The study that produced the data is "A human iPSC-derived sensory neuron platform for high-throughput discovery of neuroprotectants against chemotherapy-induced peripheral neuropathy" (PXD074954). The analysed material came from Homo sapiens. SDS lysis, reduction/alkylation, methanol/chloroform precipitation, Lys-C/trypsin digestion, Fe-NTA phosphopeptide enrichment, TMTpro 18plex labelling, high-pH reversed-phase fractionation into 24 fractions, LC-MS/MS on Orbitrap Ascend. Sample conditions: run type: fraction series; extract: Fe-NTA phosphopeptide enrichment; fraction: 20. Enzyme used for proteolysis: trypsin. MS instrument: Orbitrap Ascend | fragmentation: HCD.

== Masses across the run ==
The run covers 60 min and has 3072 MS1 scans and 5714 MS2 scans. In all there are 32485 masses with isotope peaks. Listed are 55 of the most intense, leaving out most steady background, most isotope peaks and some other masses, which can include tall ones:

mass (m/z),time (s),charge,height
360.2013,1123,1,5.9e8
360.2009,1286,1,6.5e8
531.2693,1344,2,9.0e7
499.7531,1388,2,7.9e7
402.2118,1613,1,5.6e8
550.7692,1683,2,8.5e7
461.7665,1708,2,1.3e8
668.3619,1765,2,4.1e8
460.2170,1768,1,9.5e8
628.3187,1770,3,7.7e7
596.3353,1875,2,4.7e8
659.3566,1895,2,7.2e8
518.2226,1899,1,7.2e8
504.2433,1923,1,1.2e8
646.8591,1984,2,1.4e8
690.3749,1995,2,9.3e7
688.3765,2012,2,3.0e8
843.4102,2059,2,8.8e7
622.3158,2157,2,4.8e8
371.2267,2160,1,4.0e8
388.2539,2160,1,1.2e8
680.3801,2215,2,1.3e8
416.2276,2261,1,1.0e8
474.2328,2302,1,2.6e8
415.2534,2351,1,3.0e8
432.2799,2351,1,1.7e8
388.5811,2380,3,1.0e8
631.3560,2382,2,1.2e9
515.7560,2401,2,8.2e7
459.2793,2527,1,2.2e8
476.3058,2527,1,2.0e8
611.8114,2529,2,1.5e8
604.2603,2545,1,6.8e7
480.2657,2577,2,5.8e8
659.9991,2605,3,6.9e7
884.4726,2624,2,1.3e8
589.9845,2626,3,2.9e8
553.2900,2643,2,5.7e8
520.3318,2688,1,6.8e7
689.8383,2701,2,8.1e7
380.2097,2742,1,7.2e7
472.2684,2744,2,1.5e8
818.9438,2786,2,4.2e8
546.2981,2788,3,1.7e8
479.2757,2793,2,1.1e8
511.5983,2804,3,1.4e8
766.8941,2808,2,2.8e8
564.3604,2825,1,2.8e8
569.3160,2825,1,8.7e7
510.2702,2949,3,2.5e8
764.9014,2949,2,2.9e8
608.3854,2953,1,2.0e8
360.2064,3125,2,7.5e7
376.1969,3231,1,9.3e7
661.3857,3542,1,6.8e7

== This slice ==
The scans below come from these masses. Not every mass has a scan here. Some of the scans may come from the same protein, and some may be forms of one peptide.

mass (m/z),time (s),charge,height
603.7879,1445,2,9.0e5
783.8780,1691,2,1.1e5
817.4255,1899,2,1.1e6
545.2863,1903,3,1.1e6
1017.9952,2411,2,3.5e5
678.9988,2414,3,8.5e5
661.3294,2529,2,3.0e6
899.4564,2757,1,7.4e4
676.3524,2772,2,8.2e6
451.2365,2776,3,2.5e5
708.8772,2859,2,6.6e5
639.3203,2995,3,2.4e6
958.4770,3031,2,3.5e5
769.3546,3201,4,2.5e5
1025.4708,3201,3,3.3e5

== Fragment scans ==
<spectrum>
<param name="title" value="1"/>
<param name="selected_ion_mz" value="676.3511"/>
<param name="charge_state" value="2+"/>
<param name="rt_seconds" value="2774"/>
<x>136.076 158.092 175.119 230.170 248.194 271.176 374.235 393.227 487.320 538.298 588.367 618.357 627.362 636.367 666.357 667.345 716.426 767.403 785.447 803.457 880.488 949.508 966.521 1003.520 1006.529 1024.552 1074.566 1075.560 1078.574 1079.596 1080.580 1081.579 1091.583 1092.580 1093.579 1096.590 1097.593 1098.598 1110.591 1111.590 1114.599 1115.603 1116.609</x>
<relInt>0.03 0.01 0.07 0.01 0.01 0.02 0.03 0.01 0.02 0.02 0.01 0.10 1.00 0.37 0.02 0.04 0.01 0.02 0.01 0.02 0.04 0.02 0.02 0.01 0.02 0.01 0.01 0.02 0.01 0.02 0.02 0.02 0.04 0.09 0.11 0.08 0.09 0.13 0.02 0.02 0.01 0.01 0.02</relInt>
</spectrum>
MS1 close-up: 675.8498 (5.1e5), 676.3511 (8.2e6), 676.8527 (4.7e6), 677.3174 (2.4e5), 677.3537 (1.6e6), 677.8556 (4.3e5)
Peak assignments: y1 (175.119) | y4 (538.298) | y5 (666.357) | y6 (767.403) | y7 (880.488) | y1-NH3 (158.092) | y2-NH3 (271.176) | b2-H3PO4 (487.320) | b3-H3PO4 (588.367) | b4-H3PO4 (716.426) | b5-H3PO4 (803.457) | b6-H3PO4 (966.521) | b7-H3PO4 (1079.596) | prec-H3PO4(2+) (627.362) | prec-H2O(2+) (667.345) | Imm-Y (136.076)
Suggested sequence: [TMTpro]-S[Phospho]LTQSYLR (very strong, 99%)

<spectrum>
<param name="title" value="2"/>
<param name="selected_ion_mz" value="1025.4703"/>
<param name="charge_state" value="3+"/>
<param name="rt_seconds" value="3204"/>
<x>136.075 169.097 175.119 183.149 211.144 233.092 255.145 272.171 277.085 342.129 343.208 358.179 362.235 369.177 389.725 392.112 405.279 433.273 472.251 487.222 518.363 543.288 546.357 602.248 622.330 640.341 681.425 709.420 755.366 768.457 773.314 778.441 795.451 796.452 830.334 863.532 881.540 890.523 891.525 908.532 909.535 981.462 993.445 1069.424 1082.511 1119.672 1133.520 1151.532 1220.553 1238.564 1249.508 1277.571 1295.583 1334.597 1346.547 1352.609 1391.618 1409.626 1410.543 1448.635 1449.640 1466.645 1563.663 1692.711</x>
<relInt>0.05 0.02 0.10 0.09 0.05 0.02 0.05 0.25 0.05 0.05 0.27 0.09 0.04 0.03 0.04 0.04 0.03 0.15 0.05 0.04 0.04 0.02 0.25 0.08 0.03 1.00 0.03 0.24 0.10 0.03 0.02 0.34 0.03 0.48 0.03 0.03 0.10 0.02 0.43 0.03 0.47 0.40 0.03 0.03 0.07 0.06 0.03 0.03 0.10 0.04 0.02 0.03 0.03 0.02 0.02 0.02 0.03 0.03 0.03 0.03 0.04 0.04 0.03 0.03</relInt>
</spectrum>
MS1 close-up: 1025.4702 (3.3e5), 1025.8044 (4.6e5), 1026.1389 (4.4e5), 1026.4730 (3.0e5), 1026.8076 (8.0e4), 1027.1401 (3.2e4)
Peak assignments: y1 (175.119) | y2 (272.171) | y3 (343.208) | y4 (472.251) | y5 (543.288) | y6 (640.341) | y7 (755.366) | y9 (981.462) | y10 (1082.511) | y11 (1249.508) | b1 (362.235) | b2 (433.273) | b3 (546.357) | b4 (709.420) | b5 (796.452) | b6 (909.535) | b8 (1119.672) | y2-NH3 (255.145) | y6-H2O (622.330) | y11-H3PO4 (1151.532) | y12-H3PO4 (1238.564) | y13-H3PO4 (1295.583) | y14-H3PO4 (1352.609) | y15-H3PO4 (1409.626) | y16-H3PO4 (1466.645) | b5-H2O (778.441) | b6-H2O (891.525) | a2 (405.279) | a3 (518.363) | a4 (681.425) | a5 (768.457) | a6 (881.540) | PA internal (169.097) | IP-CO internal (183.149) | IP internal (211.144) | M[Oxidation]E internal (277.085) | PED internal (342.129) | PIM[Oxidation] internal (358.179) | PAEA internal (369.177) | M[Oxidation]ED internal (392.112) | PIM[Oxidation]E internal (487.222) | PIM[Oxidation]ED internal (602.248) | Imm-Y (136.075)
Suggested sequence: [TMTpro]-GAIYSIPIM[Oxidation]EDGGGGSS[Phospho]TPEDPAEAPR (strong, 90%); alternatively [TMTpro]-GAIYSIPIM[Oxidation]EDGGGGSST[Phospho]PEDPAEAPR (very weak, 5%)
Same sequence; the site is what is uncertain.

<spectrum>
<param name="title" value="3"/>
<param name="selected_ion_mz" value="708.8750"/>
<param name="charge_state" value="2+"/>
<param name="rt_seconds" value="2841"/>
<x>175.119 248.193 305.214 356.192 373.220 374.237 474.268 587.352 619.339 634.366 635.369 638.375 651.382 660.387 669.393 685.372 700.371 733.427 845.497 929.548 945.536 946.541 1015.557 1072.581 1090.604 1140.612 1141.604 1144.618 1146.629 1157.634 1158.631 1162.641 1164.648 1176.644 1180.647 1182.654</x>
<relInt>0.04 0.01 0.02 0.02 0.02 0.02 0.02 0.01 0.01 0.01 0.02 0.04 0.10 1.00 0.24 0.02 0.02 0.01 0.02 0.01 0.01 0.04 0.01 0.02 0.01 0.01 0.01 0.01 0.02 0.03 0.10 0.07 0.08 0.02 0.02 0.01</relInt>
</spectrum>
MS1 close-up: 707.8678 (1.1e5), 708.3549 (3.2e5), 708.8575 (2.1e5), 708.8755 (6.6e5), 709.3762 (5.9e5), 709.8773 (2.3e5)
Peak assignments: y1 (175.119) | y3 (373.220) | y4 (474.268) | y5 (587.352) | y9 (945.536) | y3-NH3 (356.192) | b4-H3PO4 (619.339) | whole tag (305.214)
Suggested sequence: [TMTpro]-S[Phospho]TGSLLTPTR (strong, 90%)

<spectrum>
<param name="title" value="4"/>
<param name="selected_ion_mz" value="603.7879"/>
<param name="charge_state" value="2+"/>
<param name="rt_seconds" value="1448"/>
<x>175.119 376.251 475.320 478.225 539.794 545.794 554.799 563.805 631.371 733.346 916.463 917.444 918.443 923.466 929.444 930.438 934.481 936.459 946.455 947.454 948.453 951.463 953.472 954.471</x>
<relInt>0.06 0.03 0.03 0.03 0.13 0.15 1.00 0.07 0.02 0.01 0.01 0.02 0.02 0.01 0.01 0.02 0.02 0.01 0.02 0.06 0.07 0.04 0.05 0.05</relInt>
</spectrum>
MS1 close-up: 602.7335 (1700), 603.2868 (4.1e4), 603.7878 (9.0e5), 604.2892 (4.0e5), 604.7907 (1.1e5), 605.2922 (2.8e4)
Peak assignments: y1 (175.119) | y4 (478.225) | b1 (376.251) | b2 (475.320) | y7-H3PO4 (733.346) | b4-H3PO4 (631.371) | b7-H3PO4 (934.481) | prec-H3PO4(2+) (554.799)
Suggested sequence: [TMTpro]-AVSS[Phospho]SSER (weak, 50%); alternatively [TMTpro]-AVS[Phospho]SSSER (weak, 45%)
Same sequence; the site is what is uncertain.

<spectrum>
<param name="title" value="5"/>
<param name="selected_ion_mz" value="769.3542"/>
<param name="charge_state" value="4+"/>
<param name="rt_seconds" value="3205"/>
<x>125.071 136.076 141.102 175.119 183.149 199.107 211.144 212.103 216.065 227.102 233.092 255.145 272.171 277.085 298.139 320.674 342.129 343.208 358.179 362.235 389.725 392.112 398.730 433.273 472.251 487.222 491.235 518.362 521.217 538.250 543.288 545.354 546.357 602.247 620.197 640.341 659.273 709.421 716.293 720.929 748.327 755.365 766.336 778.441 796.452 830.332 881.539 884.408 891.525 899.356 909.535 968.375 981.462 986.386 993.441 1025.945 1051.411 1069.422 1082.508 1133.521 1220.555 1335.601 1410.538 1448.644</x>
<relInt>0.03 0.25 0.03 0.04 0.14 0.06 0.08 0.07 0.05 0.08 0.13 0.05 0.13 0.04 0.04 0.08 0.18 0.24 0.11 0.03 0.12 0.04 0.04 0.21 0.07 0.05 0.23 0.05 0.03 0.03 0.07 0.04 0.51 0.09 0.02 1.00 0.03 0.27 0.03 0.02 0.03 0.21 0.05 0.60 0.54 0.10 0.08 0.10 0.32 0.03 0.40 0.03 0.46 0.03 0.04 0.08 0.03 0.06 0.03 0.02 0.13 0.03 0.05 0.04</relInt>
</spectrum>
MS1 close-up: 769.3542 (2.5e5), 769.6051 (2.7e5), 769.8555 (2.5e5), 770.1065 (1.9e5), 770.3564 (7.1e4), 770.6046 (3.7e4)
Peak assignments: y1 (175.119) | y2 (272.171) | y3 (343.208) | y4 (472.251) | y5 (543.288) | y6 (640.341) | y6(2+) (320.674) | y7 (755.365) | y8 (884.408) | y9 (981.462) | y9(2+) (491.235) | y10 (1082.508) | b1 (362.235) | b2 (433.273) | b3 (546.357) | b4 (709.421) | b5 (796.452) | b6 (909.535) | y2-NH3 (255.145) | b5-H2O (778.441) | b6-H2O (891.525) | a3 (518.362) | a6 (881.539) | IP-CO internal (183.149) | TP internal (199.107) | IP internal (211.144) | PE internal (227.102) | M[Oxidation]E internal (277.085) | PAE internal (298.139) | PED internal (342.129) | PIM[Oxidation] internal (358.179) | M[Oxidation]ED internal (392.112) | PIM[Oxidation]E internal (487.222) | PIM[Oxidation]ED internal (602.247) | PIM[Oxidation]EDG internal (659.273) | Imm-Y (136.076)
Suggested sequence: [TMTpro]-GAIYSIPIM[Oxidation]EDGGGGS[Phospho]STPEDPAEAPR (weak, 50%); alternatively [TMTpro]-GAIYSIPIM[Oxidation]EDGGGGSS[Phospho]TPEDPAEAPR (weak, 45%); alternatively [TMTpro]-GAIYSIPIM[Oxidation]EDGGGGSST[Phospho]PEDPAEAPR (very weak, 5%)
Same sequence; the site is what is uncertain.

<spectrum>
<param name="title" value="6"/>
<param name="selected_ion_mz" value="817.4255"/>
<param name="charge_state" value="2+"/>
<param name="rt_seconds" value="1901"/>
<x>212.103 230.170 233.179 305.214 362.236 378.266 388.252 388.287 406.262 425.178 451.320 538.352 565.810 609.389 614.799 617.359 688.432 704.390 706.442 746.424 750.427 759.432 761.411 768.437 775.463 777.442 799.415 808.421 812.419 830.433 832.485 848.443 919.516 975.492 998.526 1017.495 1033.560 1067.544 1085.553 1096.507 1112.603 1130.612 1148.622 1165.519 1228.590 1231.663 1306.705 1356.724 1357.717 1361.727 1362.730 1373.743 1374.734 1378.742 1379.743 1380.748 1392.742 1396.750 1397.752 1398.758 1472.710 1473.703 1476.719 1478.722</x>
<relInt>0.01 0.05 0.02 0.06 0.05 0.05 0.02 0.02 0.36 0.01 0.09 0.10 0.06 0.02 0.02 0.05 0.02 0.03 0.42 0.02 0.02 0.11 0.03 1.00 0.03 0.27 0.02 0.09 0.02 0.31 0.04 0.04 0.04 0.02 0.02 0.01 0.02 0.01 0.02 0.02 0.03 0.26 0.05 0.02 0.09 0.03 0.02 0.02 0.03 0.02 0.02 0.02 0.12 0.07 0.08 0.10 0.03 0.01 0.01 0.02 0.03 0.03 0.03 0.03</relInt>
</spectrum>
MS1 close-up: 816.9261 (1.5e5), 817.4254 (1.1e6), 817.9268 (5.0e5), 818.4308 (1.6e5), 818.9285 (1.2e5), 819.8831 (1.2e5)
Peak assignments: y1 (451.320) | y2 (538.352) | y3 (609.389) | y4 (706.442) | y7 (1017.495) | y9 (1228.590) | y9(2+) (614.799) | b1 (406.262) | b3 (617.359) | b4 (704.390) | b5 (761.411) | b8 (1096.507) | y4-H2O (688.432) | y5-H3PO4 (775.463) | y6-H3PO4 (832.485) | y7-H3PO4 (919.516) | y8-H3PO4 (1033.560) | y9-H3PO4 (1130.612) | y9-H3PO4(2+) (565.810) | b6-H3PO4 (830.433) | b8-H3PO4 (998.526) | b9-H3PO4 (1085.553) | b9-H2O (1165.519) | a1 (378.266) | prec-H3PO4(2+) (768.437) | prec-H2O(2+) (808.421) | PN internal (212.103) | whole tag (305.214)
Suggested sequence: [TMTpro]-TPNSGS[Phospho]PASK[TMTpro] (very strong, 99%)

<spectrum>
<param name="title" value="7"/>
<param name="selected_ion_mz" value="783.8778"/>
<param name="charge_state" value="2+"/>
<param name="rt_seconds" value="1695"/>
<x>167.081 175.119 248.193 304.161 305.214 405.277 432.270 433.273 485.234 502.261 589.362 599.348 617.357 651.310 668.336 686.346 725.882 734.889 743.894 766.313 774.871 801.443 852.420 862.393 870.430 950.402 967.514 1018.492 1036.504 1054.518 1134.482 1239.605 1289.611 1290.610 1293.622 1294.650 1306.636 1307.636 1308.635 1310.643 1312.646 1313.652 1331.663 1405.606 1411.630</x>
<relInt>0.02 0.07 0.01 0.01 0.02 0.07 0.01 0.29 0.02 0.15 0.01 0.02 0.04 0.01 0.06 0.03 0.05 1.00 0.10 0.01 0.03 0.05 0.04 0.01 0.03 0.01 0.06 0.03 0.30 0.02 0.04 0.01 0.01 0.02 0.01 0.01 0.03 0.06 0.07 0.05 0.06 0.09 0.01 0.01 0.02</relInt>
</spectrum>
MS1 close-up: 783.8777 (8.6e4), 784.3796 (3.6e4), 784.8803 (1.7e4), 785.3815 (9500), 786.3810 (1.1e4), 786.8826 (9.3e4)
Peak assignments: y1 (175.119) | y2 (304.161) | y4 (502.261) | y6 (766.313) | y8 (950.402) | y10 (1134.482) | b1 (433.273) | b3 (617.357) | b5 (801.443) | y4-NH3 (485.234) | y6-H3PO4 (668.336) | y8-H3PO4 (852.420) | y10-H3PO4 (1036.504) | b3-H2O (599.348) | b7-H3PO4 (967.514) | b10-H3PO4 (1294.650) | a1 (405.277) | a3 (589.362) | prec-H3PO4(2+) (734.889) | prec-H2O(2+) (774.871) | whole tag (305.214)
Suggested sequence: [TMTpro]-QPSPSPS[Phospho]PTER (very strong, 98%)

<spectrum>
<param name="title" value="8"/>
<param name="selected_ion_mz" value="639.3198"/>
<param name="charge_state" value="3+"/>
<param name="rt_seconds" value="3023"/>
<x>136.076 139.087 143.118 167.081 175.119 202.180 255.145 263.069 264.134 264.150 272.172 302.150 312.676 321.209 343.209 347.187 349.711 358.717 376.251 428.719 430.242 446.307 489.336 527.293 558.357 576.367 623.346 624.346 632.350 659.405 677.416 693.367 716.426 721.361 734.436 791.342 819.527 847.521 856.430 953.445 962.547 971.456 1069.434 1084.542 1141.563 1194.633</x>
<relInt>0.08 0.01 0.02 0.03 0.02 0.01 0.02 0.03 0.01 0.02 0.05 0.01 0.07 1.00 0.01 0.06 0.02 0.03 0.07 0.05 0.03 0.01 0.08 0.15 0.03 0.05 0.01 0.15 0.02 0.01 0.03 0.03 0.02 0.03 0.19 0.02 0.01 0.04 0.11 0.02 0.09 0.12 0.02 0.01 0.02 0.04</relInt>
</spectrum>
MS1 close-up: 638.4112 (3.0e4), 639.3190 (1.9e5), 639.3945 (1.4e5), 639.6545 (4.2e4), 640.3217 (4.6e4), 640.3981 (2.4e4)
Peak assignments: y1 (175.119) | y2 (272.172) | y3 (343.209) | y4 (430.242) | y5 (527.293) | y5(2+) (264.150) | y6 (624.346) | y6(2+) (312.676) | y7 (791.342) | y9 (1069.434) | b1 (376.251) | b2 (489.336) | b3 (576.367) | b4 (677.416) | b5 (734.436) | b6 (847.521) | b7 (962.547) | y2-NH3 (255.145) | y7-H3PO4 (693.367) | y7-H3PO4(2+) (347.187) | y8-H3PO4 (856.430) | y8-H3PO4(2+) (428.719) | y9-H3PO4 (971.456) | y10-H3PO4 (1084.542) | y11-H3PO4 (1141.563) | b3-H2O (558.357) | b4-H2O (659.405) | b5-H2O (716.426) | b9-H3PO4 (1194.633) | a6 (819.527) | Imm-Y (136.076)
Suggested sequence: [TMTpro]-ALSTGLDYS[Phospho]PPSAPR (very strong, 99%)

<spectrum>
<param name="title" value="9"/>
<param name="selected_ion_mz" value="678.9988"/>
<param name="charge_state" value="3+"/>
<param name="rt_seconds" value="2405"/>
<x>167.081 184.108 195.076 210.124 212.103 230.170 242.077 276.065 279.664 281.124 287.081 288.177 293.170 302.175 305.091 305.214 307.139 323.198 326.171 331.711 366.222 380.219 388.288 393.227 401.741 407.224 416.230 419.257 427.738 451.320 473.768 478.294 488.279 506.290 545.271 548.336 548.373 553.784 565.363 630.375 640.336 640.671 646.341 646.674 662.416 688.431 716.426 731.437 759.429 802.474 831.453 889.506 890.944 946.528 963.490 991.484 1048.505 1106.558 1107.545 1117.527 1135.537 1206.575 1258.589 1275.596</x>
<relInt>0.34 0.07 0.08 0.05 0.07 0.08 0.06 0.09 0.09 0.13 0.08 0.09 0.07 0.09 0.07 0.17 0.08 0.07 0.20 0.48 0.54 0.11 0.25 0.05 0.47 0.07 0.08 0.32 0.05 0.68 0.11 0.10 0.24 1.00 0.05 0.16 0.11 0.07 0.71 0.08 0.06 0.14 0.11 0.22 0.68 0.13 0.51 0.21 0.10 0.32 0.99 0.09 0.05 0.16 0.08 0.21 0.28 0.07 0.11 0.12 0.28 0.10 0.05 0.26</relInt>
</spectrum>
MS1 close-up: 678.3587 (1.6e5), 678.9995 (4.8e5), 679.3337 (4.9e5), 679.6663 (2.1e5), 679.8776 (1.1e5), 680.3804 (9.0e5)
Peak assignments: y1 (451.320) | y2 (565.363) | y3 (662.416) | y3(2+) (331.711) | b1 (419.257) | b2 (506.290) | b4 (716.426) | b5 (831.453) | b6 (991.484) | b7 (1048.505) | b8 (1135.537) | b9 (1206.575) | y2-NH3 (548.336) | y3-NH3(2+) (323.198) | y4-H3PO4 (731.437) | y4-H3PO4(2+) (366.222) | y5-H3PO4 (802.474) | y5-H3PO4(2+) (401.741) | y6-H3PO4 (889.506) | y7-H3PO4 (946.528) | y7-H3PO4(2+) (473.768) | y8-H3PO4 (1106.558) | y8-H3PO4(2+) (553.784) | b2-H2O (488.279) | b8-H2O (1117.527) | b10-H3PO4 (1275.596) | a2 (478.294) | a4 (688.431) | a6 (963.490) | a8 (1107.545) | prec-H3PO4(3+) (646.341) | PN-CO internal (184.108) | PN internal (212.103) | DC[Carbamidomethyl] internal (276.065) | C[Carbamidomethyl]GS-H2O internal (287.081) | C[Carbamidomethyl]GS internal (305.091) | PLD internal (326.171) | whole tag (305.214) | prec-H3PO4(3+) 13C (646.674)
Suggested sequence: [TMTpro]-NSPLDC[Carbamidomethyl]GSAS[Phospho]PNK[TMTpro] (very strong, 99%)

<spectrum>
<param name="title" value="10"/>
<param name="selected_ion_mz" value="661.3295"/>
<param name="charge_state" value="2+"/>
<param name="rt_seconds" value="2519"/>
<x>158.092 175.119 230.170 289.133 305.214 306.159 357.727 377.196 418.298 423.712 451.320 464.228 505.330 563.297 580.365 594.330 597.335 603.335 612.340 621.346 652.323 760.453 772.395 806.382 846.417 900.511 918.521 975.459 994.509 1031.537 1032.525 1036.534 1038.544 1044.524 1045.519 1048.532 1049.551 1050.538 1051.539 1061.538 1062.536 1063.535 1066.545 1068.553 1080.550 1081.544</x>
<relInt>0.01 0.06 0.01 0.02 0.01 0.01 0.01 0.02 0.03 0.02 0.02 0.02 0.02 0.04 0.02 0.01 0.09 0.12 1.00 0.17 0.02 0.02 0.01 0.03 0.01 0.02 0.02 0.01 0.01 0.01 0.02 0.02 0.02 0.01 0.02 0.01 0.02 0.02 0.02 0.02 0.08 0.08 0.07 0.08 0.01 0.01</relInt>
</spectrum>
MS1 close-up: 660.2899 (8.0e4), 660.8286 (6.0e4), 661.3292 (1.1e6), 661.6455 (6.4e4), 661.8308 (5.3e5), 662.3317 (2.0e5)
Peak assignments: y1 (175.119) | y2 (306.159) | y3 (377.196) | y4 (464.228) | y5 (563.297) | b1 (418.298) | b2 (505.330) | y1-NH3 (158.092) | y2-NH3 (289.133) | y8-H3PO4 (806.382) | b5-H3PO4 (760.453) | b7-H3PO4 (918.521) | prec-H3PO4(2+) (612.340) | prec-H2O(2+) (652.323) | whole tag (305.214)
Suggested sequence: [TMTpro]-LSS[Phospho]SVSAMR (weak, 50%); alternatively [TMTpro]-LSSS[Phospho]VSAMR (weak, 45%)
Same sequence; the site is what is uncertain.

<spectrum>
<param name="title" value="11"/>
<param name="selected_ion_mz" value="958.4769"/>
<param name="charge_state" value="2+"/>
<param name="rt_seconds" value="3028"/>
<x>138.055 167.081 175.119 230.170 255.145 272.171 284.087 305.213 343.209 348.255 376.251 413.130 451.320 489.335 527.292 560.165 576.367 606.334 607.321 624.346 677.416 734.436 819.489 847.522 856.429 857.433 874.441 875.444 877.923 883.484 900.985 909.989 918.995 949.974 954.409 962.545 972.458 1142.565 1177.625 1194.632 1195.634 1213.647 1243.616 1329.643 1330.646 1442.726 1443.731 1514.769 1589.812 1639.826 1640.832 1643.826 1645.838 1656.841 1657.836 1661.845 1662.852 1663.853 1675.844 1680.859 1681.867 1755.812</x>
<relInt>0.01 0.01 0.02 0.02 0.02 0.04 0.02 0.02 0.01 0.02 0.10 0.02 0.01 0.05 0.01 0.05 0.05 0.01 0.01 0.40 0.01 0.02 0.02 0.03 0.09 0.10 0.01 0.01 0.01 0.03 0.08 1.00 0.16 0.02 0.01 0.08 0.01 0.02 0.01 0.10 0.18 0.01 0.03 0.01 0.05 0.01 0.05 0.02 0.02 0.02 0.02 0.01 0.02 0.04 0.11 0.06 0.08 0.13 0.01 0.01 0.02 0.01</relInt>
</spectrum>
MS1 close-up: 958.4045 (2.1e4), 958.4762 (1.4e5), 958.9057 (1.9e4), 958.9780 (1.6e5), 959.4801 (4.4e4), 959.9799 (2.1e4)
Same neutral mass as scan 8, at another charge and at about the same time. Recurring here: scan 8's b5, b6, b7, y1, y2, y3, y5 and y6.
Peak assignments: y1 (175.119) | y2 (272.171) | y3 (343.209) | y5 (527.292) | y6 (624.346) | y8 (954.409) | b1 (376.251) | b2 (489.335) | b3 (576.367) | b4 (677.416) | b5 (734.436) | b6 (847.522) | b7 (962.545) | y2-NH3 (255.145) | y6-H2O (606.334) | y6-NH3 (607.321) | y8-H3PO4 (856.429) | y13-H3PO4 (1329.643) | y14-H3PO4 (1442.726) | b9-H3PO4 (1194.632) | a1 (348.255) | whole tag (305.213)
Suggested sequence: [TMTpro]-ALSTGLDYS[Phospho]PPSAPR (very strong, 99%)

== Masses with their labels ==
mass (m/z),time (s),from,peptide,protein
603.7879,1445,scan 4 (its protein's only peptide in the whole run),[TMTpro]-AVSS[Phospho]SSER (site uncertain),MTMR1 (rests on one peptide)
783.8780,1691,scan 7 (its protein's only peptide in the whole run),[TMTpro]-QPSPSPS[Phospho]PTER,PML (rests on one peptide)
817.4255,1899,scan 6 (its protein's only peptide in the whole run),[TMTpro]-TPNSGS[Phospho]PASK[TMTpro],ZNF618 (rests on one peptide)
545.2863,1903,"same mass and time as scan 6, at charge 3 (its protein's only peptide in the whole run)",[TMTpro]-TPNSGS[Phospho]PASK[TMTpro],ZNF618 (rests on one peptide)
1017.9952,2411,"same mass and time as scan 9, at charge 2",[TMTpro]-NSPLDC[Carbamidomethyl]GSAS[Phospho]PNK[TMTpro],ANKRD17
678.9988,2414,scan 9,[TMTpro]-NSPLDC[Carbamidomethyl]GSAS[Phospho]PNK[TMTpro],ANKRD17
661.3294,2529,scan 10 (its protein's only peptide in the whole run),[TMTpro]-LSS[Phospho]SVSAMR (site uncertain),CLASP2 (rests on one peptide)
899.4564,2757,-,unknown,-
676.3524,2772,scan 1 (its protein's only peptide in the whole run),[TMTpro]-S[Phospho]LTQSYLR,NUP98 (rests on one peptide)
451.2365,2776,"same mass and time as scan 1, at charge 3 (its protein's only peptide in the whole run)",[TMTpro]-S[Phospho]LTQSYLR,NUP98 (rests on one peptide)
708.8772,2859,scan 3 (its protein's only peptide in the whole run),[TMTpro]-S[Phospho]TGSLLTPTR,ARHGAP21 (rests on one peptide)
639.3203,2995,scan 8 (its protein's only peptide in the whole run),[TMTpro]-ALSTGLDYS[Phospho]PPSAPR,ATXN1 (rests on one peptide)
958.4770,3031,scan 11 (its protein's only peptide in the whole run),[TMTpro]-ALSTGLDYS[Phospho]PPSAPR,ATXN1 (rests on one peptide)
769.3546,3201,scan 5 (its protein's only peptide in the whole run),[TMTpro]-GAIYSIPIM[Oxidation]EDGGGGS[Phospho]STPEDPAEAPR (site uncertain),BCAN (rests on one peptide)
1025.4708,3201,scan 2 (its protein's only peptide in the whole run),[TMTpro]-GAIYSIPIM[Oxidation]EDGGGGSS[Phospho]TPEDPAEAPR (site uncertain),BCAN (rests on one peptide)